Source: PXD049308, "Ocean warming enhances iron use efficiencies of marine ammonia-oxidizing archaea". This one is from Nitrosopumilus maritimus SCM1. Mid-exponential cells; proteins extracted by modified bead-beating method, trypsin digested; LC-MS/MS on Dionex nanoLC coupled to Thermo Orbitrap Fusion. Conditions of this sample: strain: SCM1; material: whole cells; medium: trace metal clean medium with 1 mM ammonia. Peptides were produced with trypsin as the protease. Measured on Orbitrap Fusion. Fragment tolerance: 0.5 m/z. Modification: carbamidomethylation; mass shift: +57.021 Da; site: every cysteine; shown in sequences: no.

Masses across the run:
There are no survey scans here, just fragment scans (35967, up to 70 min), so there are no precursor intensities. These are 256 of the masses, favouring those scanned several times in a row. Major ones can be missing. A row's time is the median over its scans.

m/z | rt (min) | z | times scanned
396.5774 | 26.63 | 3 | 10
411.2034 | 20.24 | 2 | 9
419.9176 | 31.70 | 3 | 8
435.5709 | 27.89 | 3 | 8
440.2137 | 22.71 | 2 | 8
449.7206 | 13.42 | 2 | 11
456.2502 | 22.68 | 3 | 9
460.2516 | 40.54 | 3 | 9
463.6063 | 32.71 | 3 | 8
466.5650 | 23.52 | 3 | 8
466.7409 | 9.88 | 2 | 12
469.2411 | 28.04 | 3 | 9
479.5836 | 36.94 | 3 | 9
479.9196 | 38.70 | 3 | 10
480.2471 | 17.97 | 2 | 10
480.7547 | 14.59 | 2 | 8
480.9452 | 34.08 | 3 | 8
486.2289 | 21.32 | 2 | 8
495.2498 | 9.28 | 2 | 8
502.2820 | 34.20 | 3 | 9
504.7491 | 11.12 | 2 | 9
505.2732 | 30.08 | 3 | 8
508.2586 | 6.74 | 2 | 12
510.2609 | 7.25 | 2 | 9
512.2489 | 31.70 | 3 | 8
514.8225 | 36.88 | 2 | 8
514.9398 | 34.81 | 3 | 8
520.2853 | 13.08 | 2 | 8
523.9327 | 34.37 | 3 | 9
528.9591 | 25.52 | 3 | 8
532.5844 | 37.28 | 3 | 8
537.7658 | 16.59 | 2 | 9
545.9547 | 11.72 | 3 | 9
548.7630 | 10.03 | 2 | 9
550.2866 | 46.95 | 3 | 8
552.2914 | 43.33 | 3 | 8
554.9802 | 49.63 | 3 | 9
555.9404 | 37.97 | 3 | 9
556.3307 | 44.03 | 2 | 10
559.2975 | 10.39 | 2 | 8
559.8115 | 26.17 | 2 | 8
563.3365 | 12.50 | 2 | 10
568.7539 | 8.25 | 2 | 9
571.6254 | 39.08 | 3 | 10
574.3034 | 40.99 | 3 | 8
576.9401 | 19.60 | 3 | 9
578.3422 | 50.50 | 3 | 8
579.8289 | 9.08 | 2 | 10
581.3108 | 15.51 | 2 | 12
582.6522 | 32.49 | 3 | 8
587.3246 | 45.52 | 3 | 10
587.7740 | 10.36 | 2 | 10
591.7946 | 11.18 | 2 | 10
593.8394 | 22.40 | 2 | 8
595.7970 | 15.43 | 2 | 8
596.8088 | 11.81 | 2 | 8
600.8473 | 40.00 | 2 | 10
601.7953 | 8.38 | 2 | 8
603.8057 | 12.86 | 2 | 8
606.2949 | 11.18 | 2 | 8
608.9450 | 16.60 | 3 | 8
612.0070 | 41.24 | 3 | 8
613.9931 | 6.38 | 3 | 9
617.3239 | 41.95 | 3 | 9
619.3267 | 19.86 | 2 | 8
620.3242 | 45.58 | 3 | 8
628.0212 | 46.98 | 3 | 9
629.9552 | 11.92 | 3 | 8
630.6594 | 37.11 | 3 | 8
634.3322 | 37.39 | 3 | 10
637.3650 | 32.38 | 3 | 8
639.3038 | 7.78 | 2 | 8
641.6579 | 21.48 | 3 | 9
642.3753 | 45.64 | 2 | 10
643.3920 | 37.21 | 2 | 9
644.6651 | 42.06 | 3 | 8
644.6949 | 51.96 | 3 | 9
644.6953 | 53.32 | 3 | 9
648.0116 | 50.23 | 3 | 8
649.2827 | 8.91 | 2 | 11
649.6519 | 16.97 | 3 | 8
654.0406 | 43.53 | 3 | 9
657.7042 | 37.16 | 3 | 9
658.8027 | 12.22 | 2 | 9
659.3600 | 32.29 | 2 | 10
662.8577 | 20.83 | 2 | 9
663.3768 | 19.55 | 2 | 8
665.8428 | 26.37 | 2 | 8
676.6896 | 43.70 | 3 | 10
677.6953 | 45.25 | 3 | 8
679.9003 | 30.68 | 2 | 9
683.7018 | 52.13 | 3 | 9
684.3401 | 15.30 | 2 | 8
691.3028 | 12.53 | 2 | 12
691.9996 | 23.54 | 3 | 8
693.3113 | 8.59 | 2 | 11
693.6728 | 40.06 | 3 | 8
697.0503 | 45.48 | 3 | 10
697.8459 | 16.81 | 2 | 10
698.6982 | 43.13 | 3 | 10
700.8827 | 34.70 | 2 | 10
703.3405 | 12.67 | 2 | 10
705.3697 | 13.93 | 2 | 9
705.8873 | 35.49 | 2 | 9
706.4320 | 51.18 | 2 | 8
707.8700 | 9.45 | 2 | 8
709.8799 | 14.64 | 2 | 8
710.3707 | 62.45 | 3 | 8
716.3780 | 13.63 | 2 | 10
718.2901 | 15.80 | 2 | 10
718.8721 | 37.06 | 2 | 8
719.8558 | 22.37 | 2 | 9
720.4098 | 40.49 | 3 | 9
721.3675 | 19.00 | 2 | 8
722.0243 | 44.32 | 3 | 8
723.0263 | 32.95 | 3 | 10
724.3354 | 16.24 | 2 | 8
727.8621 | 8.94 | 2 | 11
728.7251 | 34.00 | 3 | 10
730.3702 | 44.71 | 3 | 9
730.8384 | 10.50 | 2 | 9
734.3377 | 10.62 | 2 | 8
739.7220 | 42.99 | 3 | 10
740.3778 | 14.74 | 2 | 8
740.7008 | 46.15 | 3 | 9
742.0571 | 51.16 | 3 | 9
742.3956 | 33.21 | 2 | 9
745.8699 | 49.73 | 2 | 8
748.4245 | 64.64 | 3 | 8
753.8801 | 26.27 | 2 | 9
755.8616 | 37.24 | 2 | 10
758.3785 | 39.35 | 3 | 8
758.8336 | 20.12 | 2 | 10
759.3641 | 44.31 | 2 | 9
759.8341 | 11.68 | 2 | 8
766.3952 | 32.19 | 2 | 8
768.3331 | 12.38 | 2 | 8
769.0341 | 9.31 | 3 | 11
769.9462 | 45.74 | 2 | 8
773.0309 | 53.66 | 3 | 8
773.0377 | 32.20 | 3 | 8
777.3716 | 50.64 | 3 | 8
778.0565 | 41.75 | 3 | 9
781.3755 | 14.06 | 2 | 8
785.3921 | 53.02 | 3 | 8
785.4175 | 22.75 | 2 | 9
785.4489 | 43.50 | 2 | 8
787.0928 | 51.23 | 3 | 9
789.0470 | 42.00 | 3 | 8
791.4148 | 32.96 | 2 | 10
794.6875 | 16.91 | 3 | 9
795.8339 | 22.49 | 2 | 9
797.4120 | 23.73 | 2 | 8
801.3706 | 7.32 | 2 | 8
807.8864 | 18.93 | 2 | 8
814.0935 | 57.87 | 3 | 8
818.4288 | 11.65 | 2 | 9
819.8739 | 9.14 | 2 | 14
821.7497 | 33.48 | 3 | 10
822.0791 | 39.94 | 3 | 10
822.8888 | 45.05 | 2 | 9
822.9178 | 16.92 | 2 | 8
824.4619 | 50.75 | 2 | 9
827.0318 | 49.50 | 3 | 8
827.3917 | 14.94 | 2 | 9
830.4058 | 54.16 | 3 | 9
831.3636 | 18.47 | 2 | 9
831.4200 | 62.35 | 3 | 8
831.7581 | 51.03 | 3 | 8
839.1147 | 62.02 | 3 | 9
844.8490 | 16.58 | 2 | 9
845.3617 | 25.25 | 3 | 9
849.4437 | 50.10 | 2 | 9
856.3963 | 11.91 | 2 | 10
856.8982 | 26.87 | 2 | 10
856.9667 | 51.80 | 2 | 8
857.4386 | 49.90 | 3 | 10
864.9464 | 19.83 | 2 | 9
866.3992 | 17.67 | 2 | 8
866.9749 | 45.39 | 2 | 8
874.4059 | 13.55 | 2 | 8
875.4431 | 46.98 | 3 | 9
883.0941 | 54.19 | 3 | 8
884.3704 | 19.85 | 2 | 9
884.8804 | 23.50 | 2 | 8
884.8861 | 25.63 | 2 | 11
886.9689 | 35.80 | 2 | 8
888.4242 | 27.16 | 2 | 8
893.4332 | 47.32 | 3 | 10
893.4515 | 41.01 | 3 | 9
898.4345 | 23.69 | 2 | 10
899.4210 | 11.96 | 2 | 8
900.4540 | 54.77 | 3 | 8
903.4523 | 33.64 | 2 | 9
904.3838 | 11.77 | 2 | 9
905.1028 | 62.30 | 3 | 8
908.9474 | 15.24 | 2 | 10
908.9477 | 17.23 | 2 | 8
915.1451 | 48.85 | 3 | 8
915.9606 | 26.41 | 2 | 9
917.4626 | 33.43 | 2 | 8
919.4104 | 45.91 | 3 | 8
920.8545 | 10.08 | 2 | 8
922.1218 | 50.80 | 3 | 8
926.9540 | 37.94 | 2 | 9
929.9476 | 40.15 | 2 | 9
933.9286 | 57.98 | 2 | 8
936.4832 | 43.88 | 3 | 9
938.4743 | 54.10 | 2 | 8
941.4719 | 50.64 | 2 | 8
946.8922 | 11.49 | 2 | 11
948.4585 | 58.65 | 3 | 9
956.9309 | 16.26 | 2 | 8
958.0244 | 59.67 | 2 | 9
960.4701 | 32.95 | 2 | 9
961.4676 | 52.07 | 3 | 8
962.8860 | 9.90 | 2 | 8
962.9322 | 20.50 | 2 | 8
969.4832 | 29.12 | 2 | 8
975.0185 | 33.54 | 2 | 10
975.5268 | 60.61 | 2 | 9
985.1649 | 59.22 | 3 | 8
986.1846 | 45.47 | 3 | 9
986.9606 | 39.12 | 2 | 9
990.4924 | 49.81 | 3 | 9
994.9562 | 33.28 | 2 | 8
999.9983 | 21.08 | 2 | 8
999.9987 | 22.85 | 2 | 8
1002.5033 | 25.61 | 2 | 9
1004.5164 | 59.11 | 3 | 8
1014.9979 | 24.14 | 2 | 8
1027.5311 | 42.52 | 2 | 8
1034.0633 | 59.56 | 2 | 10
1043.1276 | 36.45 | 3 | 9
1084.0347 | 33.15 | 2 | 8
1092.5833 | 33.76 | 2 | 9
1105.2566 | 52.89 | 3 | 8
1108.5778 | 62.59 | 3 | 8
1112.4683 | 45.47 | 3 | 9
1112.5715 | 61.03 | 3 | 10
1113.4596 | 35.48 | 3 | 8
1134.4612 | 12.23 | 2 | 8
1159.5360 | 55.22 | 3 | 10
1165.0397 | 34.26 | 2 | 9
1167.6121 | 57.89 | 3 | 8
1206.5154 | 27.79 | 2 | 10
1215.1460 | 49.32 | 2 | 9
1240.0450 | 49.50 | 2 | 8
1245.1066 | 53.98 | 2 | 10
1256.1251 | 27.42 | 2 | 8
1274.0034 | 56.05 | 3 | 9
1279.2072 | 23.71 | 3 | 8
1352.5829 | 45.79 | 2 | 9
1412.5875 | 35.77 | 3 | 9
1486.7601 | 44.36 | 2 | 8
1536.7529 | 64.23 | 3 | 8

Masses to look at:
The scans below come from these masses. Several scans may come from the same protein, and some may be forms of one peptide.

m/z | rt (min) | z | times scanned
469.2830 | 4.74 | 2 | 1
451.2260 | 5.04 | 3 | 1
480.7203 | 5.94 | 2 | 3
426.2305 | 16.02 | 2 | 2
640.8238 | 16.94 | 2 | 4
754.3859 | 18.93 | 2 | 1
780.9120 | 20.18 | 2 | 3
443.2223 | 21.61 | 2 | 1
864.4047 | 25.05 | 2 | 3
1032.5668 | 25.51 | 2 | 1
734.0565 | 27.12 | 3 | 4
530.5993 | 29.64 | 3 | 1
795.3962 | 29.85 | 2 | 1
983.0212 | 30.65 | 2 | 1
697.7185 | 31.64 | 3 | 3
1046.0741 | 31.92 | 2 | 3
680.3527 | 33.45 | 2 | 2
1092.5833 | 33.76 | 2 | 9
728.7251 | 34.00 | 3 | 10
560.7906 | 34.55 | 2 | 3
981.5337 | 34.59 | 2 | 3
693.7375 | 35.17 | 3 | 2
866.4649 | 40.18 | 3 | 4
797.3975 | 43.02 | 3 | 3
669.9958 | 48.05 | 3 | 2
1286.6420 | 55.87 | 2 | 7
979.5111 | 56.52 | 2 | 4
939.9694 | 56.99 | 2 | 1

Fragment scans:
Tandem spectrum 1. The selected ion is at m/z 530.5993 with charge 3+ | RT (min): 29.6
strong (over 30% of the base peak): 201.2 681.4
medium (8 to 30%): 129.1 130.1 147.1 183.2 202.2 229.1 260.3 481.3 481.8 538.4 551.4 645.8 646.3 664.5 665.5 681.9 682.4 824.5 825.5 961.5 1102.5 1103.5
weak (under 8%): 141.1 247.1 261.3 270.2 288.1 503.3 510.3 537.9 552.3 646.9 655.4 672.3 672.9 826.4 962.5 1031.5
Peptide call: DLASELHGYTGADIK
Match probability: 99%
Source protein: AAA family ATPase, CDC48 subfamily (Nmar_1223, A9A5W4)
Fragment assignments: 129.1 y1-18, 147.1 y1, 201.2 a2, 229.1 b2, 260.3 y2, 481.3 y9^2+, 503.3 y5, 537.9 y10^2+, 645.8 y12^2+, 672.3 y13-18^2+, 681.4 y13^2+, 824.5 y8, 825.5 y8 isotope, 961.5 y9, 962.5 y9 isotope

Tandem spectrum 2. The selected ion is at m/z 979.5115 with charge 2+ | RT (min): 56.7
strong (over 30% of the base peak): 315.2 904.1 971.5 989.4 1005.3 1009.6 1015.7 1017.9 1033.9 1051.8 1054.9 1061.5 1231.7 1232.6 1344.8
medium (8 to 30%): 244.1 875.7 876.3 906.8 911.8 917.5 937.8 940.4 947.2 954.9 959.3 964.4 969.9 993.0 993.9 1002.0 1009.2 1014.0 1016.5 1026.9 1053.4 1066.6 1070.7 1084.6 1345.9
Peptide call: DNSPSIIFIDEIDAIAPK
Match probability: 90%
Source protein: AAA family ATPase, CDC48 subfamily (Nmar_1223, A9A5W4)
Fragment assignments: 244.1 y2, 315.2 y3, 971.5 y9, 1066.6 y10-18, 1084.6 y10, 1231.7 y11, 1232.6 y11 isotope, 1344.8 y12, 1345.9 y12 isotope

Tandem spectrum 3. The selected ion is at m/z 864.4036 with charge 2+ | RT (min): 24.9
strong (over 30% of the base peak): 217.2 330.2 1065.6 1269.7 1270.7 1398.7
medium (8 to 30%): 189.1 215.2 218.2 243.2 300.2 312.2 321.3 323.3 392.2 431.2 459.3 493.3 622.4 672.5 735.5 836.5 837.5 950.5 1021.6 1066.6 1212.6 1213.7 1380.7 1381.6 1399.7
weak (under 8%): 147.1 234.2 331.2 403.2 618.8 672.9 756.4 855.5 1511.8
Peptide call: SEIEGFDNTLETASSK
Match probability: 99%
Source protein: Uncharacterized protein (Nmar_1546, A9A4Y8)
Fragment assignments: 147.1 y1, 189.1 a2, 217.2 b2, 234.2 y2, 312.2 b3-18, 321.3 y3, 330.2 b3, 392.2 y4, 431.2 a4, 459.3 b4, 493.3 y5, 622.4 y6, 735.5 y7, 756.4 y14^2+, 836.5 y8, 837.5 y8 isotope, 855.5 precursor-18^2+, 950.5 y9, 1065.6 y10, 1066.6 y10 isotope, 1212.6 y11, 1213.7 y11 isotope, 1269.7 y12, 1270.7 y12 isotope, 1380.7 y13-18, 1381.6 y13-18 isotope, 1398.7 y13, 1399.7 y13 isotope, 1511.8 y14

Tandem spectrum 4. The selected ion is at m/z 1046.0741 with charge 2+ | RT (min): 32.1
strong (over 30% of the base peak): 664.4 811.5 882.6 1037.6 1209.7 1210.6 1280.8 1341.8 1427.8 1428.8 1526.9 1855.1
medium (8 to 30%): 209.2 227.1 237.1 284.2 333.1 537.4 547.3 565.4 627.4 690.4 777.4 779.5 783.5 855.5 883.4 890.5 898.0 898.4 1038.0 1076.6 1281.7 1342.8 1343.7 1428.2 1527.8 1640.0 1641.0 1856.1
Peptide call: HVNTLVFAPETAAINQPIR
Match probability: 99%
Source protein: Uncharacterized protein (Nmar_1546, A9A4Y8)
Fragment assignments: 209.2 a2, 237.1 b2, 333.1 b3-18, 537.4 a5, 547.3 b5-18, 565.4 b5, 627.4 y5, 664.4 b6, 783.5 a7, 811.5 y7 or b7, 882.6 y8 or b8, 1209.7 y11, 1210.6 y11 isotope, 1280.8 y12, 1281.7 y12 isotope, 1427.8 y13, 1526.9 y14, 1527.8 y14 isotope, 1640.0 y15, 1641.0 y15 isotope, 1855.1 y17, 1856.1 y17 isotope

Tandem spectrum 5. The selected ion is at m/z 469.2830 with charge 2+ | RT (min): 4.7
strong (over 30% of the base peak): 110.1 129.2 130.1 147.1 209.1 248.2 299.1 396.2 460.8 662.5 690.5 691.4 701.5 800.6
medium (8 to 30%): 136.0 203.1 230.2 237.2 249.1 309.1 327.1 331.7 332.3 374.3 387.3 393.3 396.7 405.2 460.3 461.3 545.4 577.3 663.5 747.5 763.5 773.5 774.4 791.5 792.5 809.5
Peptide call: HVRPSITK
Match probability: 99%
Source protein: AAA family ATPase, CDC48 subfamily (Nmar_1223, A9A5W4)
Fragment assignments: 129.2 y1-18, 147.1 y1, 209.1 a2, 230.2 y2-18, 237.2 b2, 248.2 y2, 393.3 b3, 396.2 b7^2+, 460.3 precursor-18^2+, 545.4 y5, 577.3 b5, 690.5 b6, 691.4 b6 isotope, 701.5 y6, 763.5 a7, 773.5 b7-18, 791.5 b7, 800.6 y7

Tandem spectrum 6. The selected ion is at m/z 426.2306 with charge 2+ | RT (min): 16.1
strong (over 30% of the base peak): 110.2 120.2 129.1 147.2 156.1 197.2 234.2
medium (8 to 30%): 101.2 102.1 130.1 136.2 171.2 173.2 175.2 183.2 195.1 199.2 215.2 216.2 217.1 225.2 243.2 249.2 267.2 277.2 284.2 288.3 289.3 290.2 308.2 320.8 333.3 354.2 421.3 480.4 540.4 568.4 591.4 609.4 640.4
Peptide call: ELEFVSK
Match probability: 99%
Source protein: Amidohydrolase (Nmar_1613, A9A631)
Fragment assignments: 102.1 a1, 120.2 imm. F, 129.1 y1-18, 147.2 y1, 215.2 a2, 225.2 b2-18, 234.2 y2, 243.2 b2, 333.3 y3, 354.2 b3-18, 480.4 y4, 591.4 y5-18, 609.4 y5

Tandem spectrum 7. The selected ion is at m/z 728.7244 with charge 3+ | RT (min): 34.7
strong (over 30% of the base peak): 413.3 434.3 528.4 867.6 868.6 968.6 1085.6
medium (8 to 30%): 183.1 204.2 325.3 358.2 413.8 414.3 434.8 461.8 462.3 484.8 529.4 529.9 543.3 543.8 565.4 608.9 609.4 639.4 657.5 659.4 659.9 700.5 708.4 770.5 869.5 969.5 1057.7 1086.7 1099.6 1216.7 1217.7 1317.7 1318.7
Peptide call: YPRPTLPPYMTPIEPQVGK
Match probability: 99%
Source protein: Ammonia monooxygenase (Nmar_1500, A9A4U2)
Fragment assignments: 204.2 y2, 413.3 y4-18 or b7^2+, 434.3 y8^2+, 461.8 b8^2+, 484.8 y9^2+, 528.4 y5, 543.3 b9^2+, 608.9 b10^2+, 639.4 y6-18, 657.5 y6, 659.4 b11^2+, 770.5 y7, 867.6 y8, 868.6 y8 isotope, 968.6 y9, 969.5 y9 isotope, 1085.6 b9, 1086.7 b9 isotope, 1099.6 y10, 1216.7 b10, 1217.7 b10 isotope, 1317.7 b11, 1318.7 b11 isotope

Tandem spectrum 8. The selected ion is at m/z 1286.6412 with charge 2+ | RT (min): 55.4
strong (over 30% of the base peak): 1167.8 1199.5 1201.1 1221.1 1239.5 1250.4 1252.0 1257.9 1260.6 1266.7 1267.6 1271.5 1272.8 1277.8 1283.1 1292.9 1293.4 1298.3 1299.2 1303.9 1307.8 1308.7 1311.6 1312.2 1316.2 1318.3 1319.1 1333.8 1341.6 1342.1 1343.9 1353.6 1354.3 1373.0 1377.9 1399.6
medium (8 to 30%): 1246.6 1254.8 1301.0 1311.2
Peptide call: FYNSPVALGAGAGAVLGCTFAALGCK
Match probability: 60%
Other possibilities: something else - 40%
Source protein: Ammonia monooxygenase (Nmar_1500, A9A4U2), if the peptide is right
Fragment assignments: 1277.8 precursor-18^2+

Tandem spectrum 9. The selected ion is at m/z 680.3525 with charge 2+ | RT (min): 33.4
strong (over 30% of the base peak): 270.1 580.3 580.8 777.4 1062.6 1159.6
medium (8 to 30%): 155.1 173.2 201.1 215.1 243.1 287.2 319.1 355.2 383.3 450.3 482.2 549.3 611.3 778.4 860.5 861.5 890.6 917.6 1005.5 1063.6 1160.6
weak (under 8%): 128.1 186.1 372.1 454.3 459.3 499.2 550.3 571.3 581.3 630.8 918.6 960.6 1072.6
Peptide call: VTPGDIVEVMGSR
Match probability: 99%
Source protein: AAA family ATPase, CDC48 subfamily (Nmar_1223, A9A5W4)
Fragment assignments: 173.2 a2, 201.1 b2, 270.1 a3, 319.1 y3, 355.2 b4, 450.3 y4, 549.3 y5, 550.3 y5 isotope, 571.3 y11-18^2+, 580.3 y11^2+, 630.8 y12^2+, 777.4 y7, 778.4 y7 isotope, 890.6 y8, 1005.5 y9, 1062.6 y10, 1063.6 y10 isotope, 1159.6 y11, 1160.6 y11 isotope

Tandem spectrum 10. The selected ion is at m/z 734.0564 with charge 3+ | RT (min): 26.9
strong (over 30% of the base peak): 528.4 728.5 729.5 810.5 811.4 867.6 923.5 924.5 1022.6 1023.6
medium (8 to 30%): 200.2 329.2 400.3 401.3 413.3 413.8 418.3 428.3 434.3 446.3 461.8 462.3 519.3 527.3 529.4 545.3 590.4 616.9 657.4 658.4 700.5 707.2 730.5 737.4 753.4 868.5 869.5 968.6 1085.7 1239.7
Against scan 7, this peptide measures about 16.00 Da heavier. Shared peaks include that scan's b8^2+, b9, y5, y6, y8, y8^2+ and y9. Shifted by that mass, divided by the ion's charge: scan 7's b10^2+ to 616.9.
Peptide call: YPRPTLPPYM(ox)TPIEPQVGK
Match probability: 90%
Source protein: Ammonia monooxygenase (Nmar_1500, A9A4U2)
Fragment assignments: 329.2 y6^2+, 400.3 b3-17, 413.3 y4-18 or b7^2+, 434.3 y8^2+, 461.8 b8^2+, 528.4 y5, 529.4 y5 isotope, 616.9 b10^2+, 657.4 y6, 700.5 a6, 707.2 b12-18^2+, 753.4 y7-17, 867.6 y8, 868.5 y8 isotope, 968.6 y9, 1085.7 b9

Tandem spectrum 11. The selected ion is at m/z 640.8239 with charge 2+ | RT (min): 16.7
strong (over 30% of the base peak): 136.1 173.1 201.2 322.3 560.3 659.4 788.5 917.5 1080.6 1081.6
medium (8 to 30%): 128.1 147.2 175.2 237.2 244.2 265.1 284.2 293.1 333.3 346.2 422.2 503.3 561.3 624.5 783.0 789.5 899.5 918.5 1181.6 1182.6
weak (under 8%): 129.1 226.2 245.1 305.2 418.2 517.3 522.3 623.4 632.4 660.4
Peptide call: VTYEEVGGLGEK
Match probability: 99%
Source protein: AAA family ATPase, CDC48 subfamily (Nmar_1223, A9A5W4)
Fragment assignments: 136.1 imm. Y, 147.2 y1, 173.1 a2, 201.2 b2, 333.3 y3, 346.2 b3-18, 503.3 y5, 560.3 y6, 561.3 y6 isotope, 659.4 y7, 660.4 y7 isotope, 788.5 y8, 789.5 y8 isotope, 899.5 y9-18, 917.5 y9, 918.5 y9 isotope, 1080.6 y10, 1081.6 y10 isotope, 1181.6 y11

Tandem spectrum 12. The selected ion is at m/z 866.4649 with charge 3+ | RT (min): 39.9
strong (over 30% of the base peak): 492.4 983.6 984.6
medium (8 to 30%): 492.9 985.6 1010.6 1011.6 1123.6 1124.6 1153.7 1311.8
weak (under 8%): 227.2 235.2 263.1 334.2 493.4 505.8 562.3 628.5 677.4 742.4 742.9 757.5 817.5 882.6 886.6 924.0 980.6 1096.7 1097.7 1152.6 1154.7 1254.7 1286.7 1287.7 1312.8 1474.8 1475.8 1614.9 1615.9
Peptide call: VYAPSHNLQIYGTGLPEENLILR
Match probability: 99%
Source protein: Uncharacterized protein (Nmar_1546, A9A4Y8)
Fragment assignments: 235.2 a2, 263.1 b2, 334.2 b3, 492.4 y8^2+, 505.8 b9^2+, 562.3 b10^2+, 628.5 y5, 742.4 b14-18^2+, 757.5 y6, 882.6 b8, 886.6 y7, 983.6 y8, 984.6 y8 isotope, 1010.6 b9, 1011.6 b9 isotope, 1096.7 y9, 1097.7 y9 isotope, 1123.6 b10, 1124.6 b10 isotope, 1153.7 y10, 1154.7 y10 isotope, 1254.7 y11, 1286.7 b11, 1287.7 b11 isotope, 1311.8 y12, 1312.8 y12 isotope, 1474.8 y13, 1475.8 y13 isotope, 1614.9 b15, 1615.9 b15 isotope

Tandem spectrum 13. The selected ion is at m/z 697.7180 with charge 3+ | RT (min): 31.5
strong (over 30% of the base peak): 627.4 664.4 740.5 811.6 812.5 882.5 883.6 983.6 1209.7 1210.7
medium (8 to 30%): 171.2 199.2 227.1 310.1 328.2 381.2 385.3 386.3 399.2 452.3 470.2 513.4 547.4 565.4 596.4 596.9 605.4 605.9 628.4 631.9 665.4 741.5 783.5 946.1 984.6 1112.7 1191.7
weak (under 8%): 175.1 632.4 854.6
The same neutral mass as scan 4, in a different charge state. The peaks in common include scan 4's b5, b6 and y5.
Peptide call: HVNTLVFAPETAAINQPIR
Match probability: 99%
Source protein: Uncharacterized protein (Nmar_1546, A9A4Y8)
Fragment assignments: 175.1 y1, 385.3 y3, 386.3 y3 isotope, 452.3 b4, 513.4 y4, 547.4 b5-18, 565.4 b5, 596.4 b11-18^2+ or y11-18^2+, 605.4 y11^2+ or b11^2+, 627.4 y5, 628.4 y5 isotope, 631.9 b12-18^2+ or y12-18^2+, 664.4 b6, 665.4 b6 isotope, 740.5 y6, 741.5 y6 isotope, 783.5 a7, 811.6 y7, 812.5 y7 isotope, 882.5 y8 or b8, 983.6 y9, 984.6 y9 isotope, 1112.7 y10, 1191.7 y11-18 or b11-18, 1209.7 y11 or b11

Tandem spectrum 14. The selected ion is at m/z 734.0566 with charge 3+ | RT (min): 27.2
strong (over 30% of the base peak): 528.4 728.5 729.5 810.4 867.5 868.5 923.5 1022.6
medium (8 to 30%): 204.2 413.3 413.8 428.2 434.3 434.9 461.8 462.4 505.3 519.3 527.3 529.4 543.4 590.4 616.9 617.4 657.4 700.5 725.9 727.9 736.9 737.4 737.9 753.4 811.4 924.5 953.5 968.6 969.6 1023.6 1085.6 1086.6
Same precursor as scan 10 and at about the same time. Recurring here: scan 10's b8^2+, b9, b10^2+, y5, y6, y8, y8^2+ and y9.
Peptide call: YPRPTLPPYM(ox)TPIEPQVGK
Match probability: 99%
Source protein: Ammonia monooxygenase (Nmar_1500, A9A4U2)
Fragment assignments: 204.2 y2, 413.3 y4-18 or b7^2+, 434.3 y8^2+, 461.8 b8^2+, 528.4 y5, 529.4 y5 isotope, 543.4 b9^2+, 616.9 b10^2+, 657.4 y6, 700.5 a6, 728.5 b6, 729.5 b6 isotope, 736.9 y13^2+, 753.4 y7-17, 867.5 y8, 868.5 y8 isotope, 968.6 y9, 969.6 y9 isotope, 1085.6 b9, 1086.6 b9 isotope

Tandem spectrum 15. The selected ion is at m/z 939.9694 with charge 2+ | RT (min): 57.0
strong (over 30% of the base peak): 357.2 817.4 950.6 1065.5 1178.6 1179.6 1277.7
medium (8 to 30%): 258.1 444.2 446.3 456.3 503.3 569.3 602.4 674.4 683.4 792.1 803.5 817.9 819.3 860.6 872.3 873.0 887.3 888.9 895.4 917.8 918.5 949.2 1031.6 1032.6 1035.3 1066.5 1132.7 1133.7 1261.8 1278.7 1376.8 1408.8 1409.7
Peptide call: ASSPCVVIFDELDSLAR
Match probability: 99%
Source protein: AAA family ATPase, CDC48 subfamily (Nmar_1223, A9A5W4)
Fragment assignments: 446.3 y4, 503.3 b5, 602.4 b6, 674.4 y6, 683.4 b7-18, 803.5 y7, 817.4 y14^2+, 918.5 y8, 1065.5 y9, 1066.5 y9 isotope, 1178.6 y10, 1179.6 y10 isotope, 1277.7 y11, 1278.7 y11 isotope, 1376.8 y12

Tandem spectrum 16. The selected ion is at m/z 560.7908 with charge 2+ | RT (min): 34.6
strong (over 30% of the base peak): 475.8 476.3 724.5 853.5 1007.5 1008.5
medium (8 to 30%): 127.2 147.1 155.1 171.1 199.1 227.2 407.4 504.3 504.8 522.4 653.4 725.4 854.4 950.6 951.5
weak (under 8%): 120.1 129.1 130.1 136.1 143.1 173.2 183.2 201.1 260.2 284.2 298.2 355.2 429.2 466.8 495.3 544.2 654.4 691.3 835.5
Peptide call: IGPEAMDFLK
Match probability: 99%
Source protein: AAA family ATPase, CDC48 subfamily (Nmar_1223, A9A5W4)
Fragment assignments: 120.1 imm. F, 129.1 y1-18, 143.1 a2, 147.1 y1, 171.1 b2, 260.2 y2, 407.4 y3, 466.8 y8-18^2+, 475.8 y8^2+, 495.3 y9-18^2+, 504.3 y4-18 or y9^2+, 522.4 y4, 653.4 y5, 654.4 y5 isotope, 724.5 y6, 725.4 y6 isotope, 835.5 y7-18, 853.5 y7, 854.4 y7 isotope, 950.6 y8, 951.5 y8 isotope, 1007.5 y9, 1008.5 y9 isotope

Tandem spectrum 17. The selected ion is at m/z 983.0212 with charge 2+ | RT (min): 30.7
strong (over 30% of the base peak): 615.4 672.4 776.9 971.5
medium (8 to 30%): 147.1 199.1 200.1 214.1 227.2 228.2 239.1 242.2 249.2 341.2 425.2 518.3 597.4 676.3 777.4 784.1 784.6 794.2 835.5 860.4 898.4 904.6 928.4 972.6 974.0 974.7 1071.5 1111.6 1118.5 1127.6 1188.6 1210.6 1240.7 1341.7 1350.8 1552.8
Peptide call: LGIEPHSGILLYGPPGCGK
Match probability: 90%
Source protein: AAA family ATPase, CDC48 subfamily (Nmar_1223, A9A5W4)
Fragment assignments: 147.1 y1, 518.3 y5, 597.4 y6-18, 615.4 y6, 672.4 y7, 776.9 y15^2+, 835.5 y8, 904.6 b9, 974.0 precursor-18^2+, 1350.8 b13, 1552.8 y15

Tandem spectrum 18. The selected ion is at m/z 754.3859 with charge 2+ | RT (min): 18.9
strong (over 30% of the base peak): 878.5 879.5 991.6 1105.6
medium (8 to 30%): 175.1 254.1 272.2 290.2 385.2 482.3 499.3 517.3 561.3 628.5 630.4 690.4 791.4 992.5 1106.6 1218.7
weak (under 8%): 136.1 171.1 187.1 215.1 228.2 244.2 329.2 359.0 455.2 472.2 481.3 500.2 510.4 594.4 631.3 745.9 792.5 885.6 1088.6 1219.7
Peptide call: STTLNISTETAVDR
Match probability: 99%
Source protein: AAA family ATPase, CDC48 subfamily (Nmar_1223, A9A5W4)
Fragment assignments: 171.1 b2-18, 175.1 y1, 272.2 b3-18 or y2-18, 290.2 y2 or b3, 385.2 b4-18, 499.3 b5-18, 517.3 b5, 561.3 y5, 630.4 b6, 690.4 y6, 791.4 y7, 792.5 y7 isotope, 878.5 y8, 879.5 y8 isotope, 991.6 y9, 992.5 y9 isotope, 1088.6 y10-17, 1105.6 y10, 1106.6 y10 isotope, 1218.7 y11 or b12

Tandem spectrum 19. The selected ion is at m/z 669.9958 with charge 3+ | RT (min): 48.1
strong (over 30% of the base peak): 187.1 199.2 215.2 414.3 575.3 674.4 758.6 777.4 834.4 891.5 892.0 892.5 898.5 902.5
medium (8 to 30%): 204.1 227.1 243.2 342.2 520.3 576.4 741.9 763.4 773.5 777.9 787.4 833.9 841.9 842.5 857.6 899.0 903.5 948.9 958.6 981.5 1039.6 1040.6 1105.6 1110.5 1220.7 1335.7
Peptide call: LIDFYDAMHEVVPTAMR
Match probability: 90%
Source protein: AAA family ATPase, CDC48 subfamily (Nmar_1223, A9A5W4)
Fragment assignments: 199.2 a2, 227.1 b2, 342.2 b3, 520.3 y9^2+, 575.3 y5, 576.4 y5 isotope, 674.4 y6, 773.5 y7, 833.9 y14^2+, 891.5 y15^2+, 902.5 y8, 903.5 y8 isotope, 1039.6 y9, 1040.6 y9 isotope

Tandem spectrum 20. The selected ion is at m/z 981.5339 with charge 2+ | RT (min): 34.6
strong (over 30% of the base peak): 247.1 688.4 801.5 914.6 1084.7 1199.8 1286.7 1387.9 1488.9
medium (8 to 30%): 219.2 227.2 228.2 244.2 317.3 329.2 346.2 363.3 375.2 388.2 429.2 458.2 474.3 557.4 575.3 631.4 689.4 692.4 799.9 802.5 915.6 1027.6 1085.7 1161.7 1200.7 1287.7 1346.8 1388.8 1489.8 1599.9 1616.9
Peptide call: VFVQTTSDGLLIGNEAGIK
Match probability: 99%
Source protein: Uncharacterized protein (Nmar_1546, A9A4Y8)
Fragment assignments: 219.2 a2, 247.1 b2, 317.3 y3, 329.2 b3-17, 346.2 b3, 388.2 y4, 474.3 b4, 557.4 b5-18, 575.3 b5, 631.4 y6, 688.4 y7, 689.4 y7 isotope, 799.9 y16-18^2+, 801.5 y8, 802.5 y8 isotope, 914.6 y9, 915.6 y9 isotope, 1027.6 y10, 1084.7 y11, 1085.7 y11 isotope, 1161.7 b11, 1199.8 y12, 1200.7 y12 isotope, 1286.7 y13, 1287.7 y13 isotope, 1387.9 y14, 1388.8 y14 isotope, 1488.9 y15, 1489.8 y15 isotope, 1599.9 y16-17, 1616.9 y16

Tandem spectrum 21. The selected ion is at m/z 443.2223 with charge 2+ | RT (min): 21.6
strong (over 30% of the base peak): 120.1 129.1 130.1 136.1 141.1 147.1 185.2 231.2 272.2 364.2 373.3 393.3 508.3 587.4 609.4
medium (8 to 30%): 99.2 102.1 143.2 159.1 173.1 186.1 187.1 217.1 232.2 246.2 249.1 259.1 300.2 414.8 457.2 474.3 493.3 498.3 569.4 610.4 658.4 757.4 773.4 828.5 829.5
Peptide call: EFTDFVK
Match probability: 99%
Source protein: AAA family ATPase, CDC48 subfamily (Nmar_1223, A9A5W4)
Fragment assignments: 102.1 a1, 120.1 imm. F, 129.1 y1-18, 147.1 y1, 246.2 y2, 249.1 a2, 259.1 b2-18, 393.3 y3, 493.3 b4, 508.3 y4, 609.4 y5, 610.4 y5 isotope

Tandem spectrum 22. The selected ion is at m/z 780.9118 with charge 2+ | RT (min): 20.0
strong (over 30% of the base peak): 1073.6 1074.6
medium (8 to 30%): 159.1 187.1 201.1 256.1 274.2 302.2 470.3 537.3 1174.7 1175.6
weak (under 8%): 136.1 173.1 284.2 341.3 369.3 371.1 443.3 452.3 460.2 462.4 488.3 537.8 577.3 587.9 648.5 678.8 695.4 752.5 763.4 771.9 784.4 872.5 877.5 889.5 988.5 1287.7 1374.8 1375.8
Peptide call: SVSLTPVNDSVTVDK
Match probability: 99%
Source protein: AAA family ATPase, CDC48 subfamily (Nmar_1223, A9A5W4)
Fragment assignments: 159.1 a2, 187.1 b2, 256.1 b3-18, 274.2 b3, 369.3 b4-18, 460.2 a5, 462.4 y4, 470.3 b5-18, 488.3 b5, 537.3 y10^2+, 587.9 y11^2+, 648.5 y6, 763.4 y7, 771.9 precursor-18^2+, 877.5 y8, 1073.6 y10, 1074.6 y10 isotope, 1174.7 y11, 1175.6 y11 isotope, 1287.7 y12, 1374.8 y13, 1375.8 y13 isotope

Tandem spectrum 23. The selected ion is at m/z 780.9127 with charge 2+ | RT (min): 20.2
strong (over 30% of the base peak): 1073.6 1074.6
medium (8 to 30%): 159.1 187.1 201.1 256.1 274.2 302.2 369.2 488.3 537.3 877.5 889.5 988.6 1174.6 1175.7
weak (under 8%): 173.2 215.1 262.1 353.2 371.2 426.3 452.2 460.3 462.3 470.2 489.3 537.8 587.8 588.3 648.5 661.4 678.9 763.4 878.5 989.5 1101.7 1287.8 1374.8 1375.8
Same precursor as scan 22 and at about the same time. Recurring here: that scan's y7, y8, y10, y10^2+, y11, y11^2+, y12 and y13.
Peptide call: SVSLTPVNDSVTVDK
Match probability: 99%
Source protein: AAA family ATPase, CDC48 subfamily (Nmar_1223, A9A5W4)
Fragment assignments: 159.1 a2, 187.1 b2, 256.1 b3-18, 262.1 y2, 274.2 b3, 369.2 b4-18, 460.3 a5, 462.3 y4, 470.2 b5-18, 488.3 b5, 537.3 y10^2+, 587.8 y11^2+, 648.5 y6, 678.9 y13-18^2+, 763.4 y7, 877.5 y8, 878.5 y8 isotope, 1073.6 y10, 1074.6 y10 isotope, 1174.6 y11, 1175.7 y11 isotope, 1287.8 y12, 1374.8 y13, 1375.8 y13 isotope

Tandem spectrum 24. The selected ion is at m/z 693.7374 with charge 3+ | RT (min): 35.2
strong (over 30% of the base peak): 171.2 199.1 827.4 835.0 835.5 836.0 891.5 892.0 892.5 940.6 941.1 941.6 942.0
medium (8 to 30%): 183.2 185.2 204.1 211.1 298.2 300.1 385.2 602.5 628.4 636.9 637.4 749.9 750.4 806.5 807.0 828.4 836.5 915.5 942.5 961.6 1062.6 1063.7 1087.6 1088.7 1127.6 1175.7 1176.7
Peptide call: VVVIGITNRPDVVDNSLLR
Match probability: 90%
Source protein: AAA family ATPase, CDC48 subfamily (Nmar_1223, A9A5W4)
Fragment assignments: 171.2 a2, 199.1 b2, 298.2 b3, 602.5 y5, 750.4 y13^2+, 806.5 y14^2+, 835.0 y15^2+, 891.5 y16^2+, 915.5 y8, 941.1 y17^2+, 1127.6 y10

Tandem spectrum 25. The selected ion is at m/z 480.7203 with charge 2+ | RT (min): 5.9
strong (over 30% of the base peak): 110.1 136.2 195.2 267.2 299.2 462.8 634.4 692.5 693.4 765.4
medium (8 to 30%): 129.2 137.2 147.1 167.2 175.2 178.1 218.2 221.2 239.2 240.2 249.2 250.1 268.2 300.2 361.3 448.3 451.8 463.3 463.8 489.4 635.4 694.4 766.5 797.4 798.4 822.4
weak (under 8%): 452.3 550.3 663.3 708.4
Peptide call: YYGETEAK
Match probability: 99%
Source protein: AAA family ATPase, CDC48 subfamily (Nmar_1223, A9A5W4)
Fragment assignments: 129.2 y1-18, 147.1 y1, 218.2 y2, 299.2 a2, 448.3 y4, 634.4 y6, 635.4 y6 isotope, 797.4 y7, 798.4 y7 isotope

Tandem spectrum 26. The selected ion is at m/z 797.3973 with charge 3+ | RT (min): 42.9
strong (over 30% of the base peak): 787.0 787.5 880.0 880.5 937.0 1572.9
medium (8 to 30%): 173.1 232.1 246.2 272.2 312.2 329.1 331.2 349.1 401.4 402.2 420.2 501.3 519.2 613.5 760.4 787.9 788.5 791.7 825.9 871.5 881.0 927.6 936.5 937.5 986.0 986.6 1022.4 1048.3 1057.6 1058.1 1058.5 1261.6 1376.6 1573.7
Peptide call: TSCAVIWPVDEDEKFPDIIR
Match probability: 99%
Source protein: AAA family ATPase, CDC48 subfamily (Nmar_1223, A9A5W4)
Fragment assignments: 331.2 b3-18, 349.1 b3, 401.4 y3, 420.2 b4, 501.3 b5-18, 519.2 b5 or y13-18^3+, 613.5 y5, 760.4 y6, 787.0 y13^2+, 791.7 precursor-18^3+, 871.5 y7-17 or y14-17^2+, 880.0 y14^2+, 927.6 y15-18^2+, 936.5 y15^2+, 986.0 y16^2+, 1261.6 y10, 1376.6 y11, 1572.9 y13, 1573.7 y13 isotope

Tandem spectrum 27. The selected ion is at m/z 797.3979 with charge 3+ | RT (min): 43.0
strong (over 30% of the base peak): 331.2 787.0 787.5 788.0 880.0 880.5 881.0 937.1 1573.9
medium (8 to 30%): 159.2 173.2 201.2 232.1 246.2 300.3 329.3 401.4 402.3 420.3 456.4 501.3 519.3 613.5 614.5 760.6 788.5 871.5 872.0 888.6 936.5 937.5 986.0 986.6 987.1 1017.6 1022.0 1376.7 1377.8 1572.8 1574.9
The same precursor as scan 26 and at about the same time. Recurring here: scan 26's y5, y6, y11, y13, y13^2+, y14^2+, y15^2+ and y16^2+.
Peptide call: TSCAVIWPVDEDEKFPDIIR
Match probability: 99%
Source protein: AAA family ATPase, CDC48 subfamily (Nmar_1223, A9A5W4)
Fragment assignments: 159.2 imm. W, 201.2 y3^2+, 331.2 b3-18, 401.4 y3, 420.3 b4, 501.3 b5-18, 519.3 b5, 613.5 y5, 614.5 y5 isotope, 760.6 y6, 787.0 y13^2+, 880.0 y14^2+, 888.6 y7, 936.5 y15^2+, 986.0 y16^2+, 1017.6 y8, 1022.0 y17^2+, 1376.7 y11, 1377.8 y11 isotope, 1572.8 y13, 1573.9 y13 isotope

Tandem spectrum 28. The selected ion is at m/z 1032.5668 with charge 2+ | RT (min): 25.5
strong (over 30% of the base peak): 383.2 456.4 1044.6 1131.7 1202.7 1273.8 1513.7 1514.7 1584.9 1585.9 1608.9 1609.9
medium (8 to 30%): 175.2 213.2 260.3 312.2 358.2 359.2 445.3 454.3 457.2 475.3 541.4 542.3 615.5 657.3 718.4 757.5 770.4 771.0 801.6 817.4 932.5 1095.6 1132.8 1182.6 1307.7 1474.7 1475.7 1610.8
Peptide call: GNVIVLGATNRPDSVDPALR
Match probability: 90%
Source protein: AAA family ATPase, CDC48 subfamily (Nmar_1223, A9A5W4)
Fragment assignments: 175.2 y1, 359.2 y3, 456.4 y4, 457.2 y4 isotope, 757.5 y7, 1095.6 b11, 1307.7 b13, 1608.9 b16, 1609.9 b16 isotope

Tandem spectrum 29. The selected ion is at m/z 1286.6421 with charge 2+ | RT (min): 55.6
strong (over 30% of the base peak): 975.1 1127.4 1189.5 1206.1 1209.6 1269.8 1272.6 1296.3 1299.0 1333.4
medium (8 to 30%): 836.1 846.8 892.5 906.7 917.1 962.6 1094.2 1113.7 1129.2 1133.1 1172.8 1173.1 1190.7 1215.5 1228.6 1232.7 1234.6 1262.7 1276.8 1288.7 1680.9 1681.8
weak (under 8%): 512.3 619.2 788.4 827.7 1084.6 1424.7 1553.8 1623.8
Peptide call: FYNSPVALGAGAGAVLGCTFAALGCK
Match probability: 90%
Source protein: Ammonia monooxygenase (Nmar_1500, A9A4U2)
Fragment assignments: 512.3 b4, 619.2 y6, 892.5 b8, 1084.6 y10, 1276.8 b14, 1424.7 y14, 1623.8 y17, 1680.9 y18, 1681.8 y18 isotope

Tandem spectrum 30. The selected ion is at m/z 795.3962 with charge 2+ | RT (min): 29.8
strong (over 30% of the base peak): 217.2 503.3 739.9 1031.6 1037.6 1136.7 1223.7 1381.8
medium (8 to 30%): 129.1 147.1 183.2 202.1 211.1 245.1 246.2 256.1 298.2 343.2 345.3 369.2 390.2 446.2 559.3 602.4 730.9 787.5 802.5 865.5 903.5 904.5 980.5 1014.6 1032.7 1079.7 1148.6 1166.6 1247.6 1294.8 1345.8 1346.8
Peptide call: DLASELHGYTGADIK
Match probability: 90%
Source protein: AAA family ATPase, CDC48 subfamily (Nmar_1223, A9A5W4)
Fragment assignments: 129.1 y1-18, 147.1 y1, 211.1 b2-18, 369.2 b4-18, 446.2 y4, 503.3 y5, 602.4 y11^2+

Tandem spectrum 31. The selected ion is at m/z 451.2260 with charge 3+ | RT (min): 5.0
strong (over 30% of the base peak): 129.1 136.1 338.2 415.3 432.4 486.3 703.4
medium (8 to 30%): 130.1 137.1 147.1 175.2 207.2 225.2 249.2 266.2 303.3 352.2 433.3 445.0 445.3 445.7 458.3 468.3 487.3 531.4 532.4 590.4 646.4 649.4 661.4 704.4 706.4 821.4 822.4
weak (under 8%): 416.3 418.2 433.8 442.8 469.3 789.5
Peptide call: REEAYGDVEKR
Match probability: 99%
Source protein: AAA family ATPase, CDC48 subfamily (Nmar_1223, A9A5W4)
Fragment assignments: 129.1 a1, 136.1 imm. Y, 175.2 y1, 266.2 y4^2+, 303.3 y2, 352.2 y6^2+, 415.3 b3, 416.3 b3 isotope, 432.4 y3, 433.8 y7^2+, 445.3 precursor-18^3+, 458.3 a4, 468.3 b4-18, 486.3 b4, 487.3 b4 isotope, 531.4 y4, 532.4 y4 isotope, 646.4 y5, 649.4 b5, 703.4 y6, 704.4 y6 isotope, 706.4 b6, 821.4 b7, 822.4 b7 isotope

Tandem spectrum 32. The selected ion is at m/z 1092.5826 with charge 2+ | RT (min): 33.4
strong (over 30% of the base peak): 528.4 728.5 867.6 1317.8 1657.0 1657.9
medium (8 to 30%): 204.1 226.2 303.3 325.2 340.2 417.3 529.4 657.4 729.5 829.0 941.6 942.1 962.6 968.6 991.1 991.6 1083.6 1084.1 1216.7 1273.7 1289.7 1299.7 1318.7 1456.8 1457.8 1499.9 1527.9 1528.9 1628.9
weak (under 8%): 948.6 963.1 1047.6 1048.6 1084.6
The same neutral mass as scan 7, in a different charge state. The peaks in common include scan 7's b10, b11, y2, y5, y6, y8 and y9.
Peptide call: YPRPTLPPYMTPIEPQVGK
Match probability: 99%
Source protein: Ammonia monooxygenase (Nmar_1500, A9A4U2)
Fragment assignments: 204.1 y2, 303.3 y3, 417.3 b3, 528.4 y5, 529.4 y5 isotope, 657.4 y6, 728.5 b6, 729.5 b6 isotope, 829.0 b14^2+, 867.6 y8, 941.6 b16^2+, 962.6 y17^2+, 968.6 y9, 991.1 b17^2+, 1083.6 precursor-18^2+, 1216.7 b10, 1289.7 a11, 1299.7 b11-18, 1317.8 b11, 1318.7 b11 isotope, 1456.8 y13, 1457.8 y13 isotope, 1499.9 a13, 1527.9 b13, 1528.9 b13 isotope, 1628.9 a14, 1657.0 b14, 1657.9 b14 isotope

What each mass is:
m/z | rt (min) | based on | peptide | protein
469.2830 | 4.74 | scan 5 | HVRPSITK | AAA family ATPase, CDC48 subfamily (A9A5W4)
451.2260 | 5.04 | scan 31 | REEAYGDVEKR | AAA family ATPase, CDC48 subfamily (A9A5W4)
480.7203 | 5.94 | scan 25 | YYGETEAK | AAA family ATPase, CDC48 subfamily (A9A5W4)
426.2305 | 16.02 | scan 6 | ELEFVSK | Amidohydrolase (A9A631)
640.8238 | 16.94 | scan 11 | VTYEEVGGLGEK | AAA family ATPase, CDC48 subfamily (A9A5W4)
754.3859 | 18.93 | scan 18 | STTLNISTETAVDR | AAA family ATPase, CDC48 subfamily (A9A5W4)
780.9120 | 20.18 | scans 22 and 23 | SVSLTPVNDSVTVDK | AAA family ATPase, CDC48 subfamily (A9A5W4)
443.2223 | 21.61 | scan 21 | EFTDFVK | AAA family ATPase, CDC48 subfamily (A9A5W4)
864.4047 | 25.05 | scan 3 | SEIEGFDNTLETASSK | Uncharacterized protein (A9A4Y8)
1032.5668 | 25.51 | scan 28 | GNVIVLGATNRPDSVDPALR | AAA family ATPase, CDC48 subfamily (A9A5W4)
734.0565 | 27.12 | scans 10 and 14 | YPRPTLPPYM(ox)TPIEPQVGK | Ammonia monooxygenase (A9A4U2)
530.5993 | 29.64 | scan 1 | DLASELHGYTGADIK | AAA family ATPase, CDC48 subfamily (A9A5W4)
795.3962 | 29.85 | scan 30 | DLASELHGYTGADIK | AAA family ATPase, CDC48 subfamily (A9A5W4)
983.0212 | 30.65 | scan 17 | LGIEPHSGILLYGPPGCGK | AAA family ATPase, CDC48 subfamily (A9A5W4)
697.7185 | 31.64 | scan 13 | HVNTLVFAPETAAINQPIR | Uncharacterized protein (A9A4Y8)
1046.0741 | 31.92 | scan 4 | HVNTLVFAPETAAINQPIR | Uncharacterized protein (A9A4Y8)
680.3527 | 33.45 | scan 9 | VTPGDIVEVMGSR | AAA family ATPase, CDC48 subfamily (A9A5W4)
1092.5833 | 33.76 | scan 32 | YPRPTLPPYMTPIEPQVGK | Ammonia monooxygenase (A9A4U2)
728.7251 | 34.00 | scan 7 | YPRPTLPPYMTPIEPQVGK | Ammonia monooxygenase (A9A4U2)
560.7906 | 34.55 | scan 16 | IGPEAMDFLK | AAA family ATPase, CDC48 subfamily (A9A5W4)
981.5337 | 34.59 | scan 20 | VFVQTTSDGLLIGNEAGIK | Uncharacterized protein (A9A4Y8)
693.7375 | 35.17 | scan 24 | VVVIGITNRPDVVDNSLLR | AAA family ATPase, CDC48 subfamily (A9A5W4)
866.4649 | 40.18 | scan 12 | VYAPSHNLQIYGTGLPEENLILR | Uncharacterized protein (A9A4Y8)
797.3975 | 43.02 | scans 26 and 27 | TSCAVIWPVDEDEKFPDIIR | AAA family ATPase, CDC48 subfamily (A9A5W4)
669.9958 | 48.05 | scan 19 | LIDFYDAMHEVVPTAMR | AAA family ATPase, CDC48 subfamily (A9A5W4)
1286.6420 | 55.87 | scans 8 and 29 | FYNSPVALGAGAGAVLGCTFAALGCK | Ammonia monooxygenase (A9A4U2)
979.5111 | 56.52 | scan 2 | DNSPSIIFIDEIDAIAPK | AAA family ATPase, CDC48 subfamily (A9A5W4)
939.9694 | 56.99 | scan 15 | ASSPCVVIFDELDSLAR | AAA family ATPase, CDC48 subfamily (A9A5W4)

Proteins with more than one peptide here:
- Scans 1, 2, 5, 9, 11, 15, 16, 17, 18, 19, 21, 22, 23, 24, 25, 26, 27, 28, 30 and 31: 17 peptides of AAA family ATPase, CDC48 subfamily (Nmar_1223, A9A5W4). These scans cover residues 26-68, 97-118, 159-172, 176-187, 208-226, 253-260, 270-298, 314-333, 373-387, 424-440, 543-559, 587-605 and 687-694 of its 721 residues.
- Scans 3, 4, 12, 13 and 20: 4 peptides of Uncharacterized protein (Nmar_1546, A9A4Y8). These scans cover residues 43-65, 140-177 and 271-286 of its 334 residues.
- Scans 7, 10, 14, 29 and 32: 2 peptides of Ammonia monooxygenase (Nmar_1500, A9A4U2). These scans cover residues 156-200 of its 216 residues. Scan 8 may belong here too.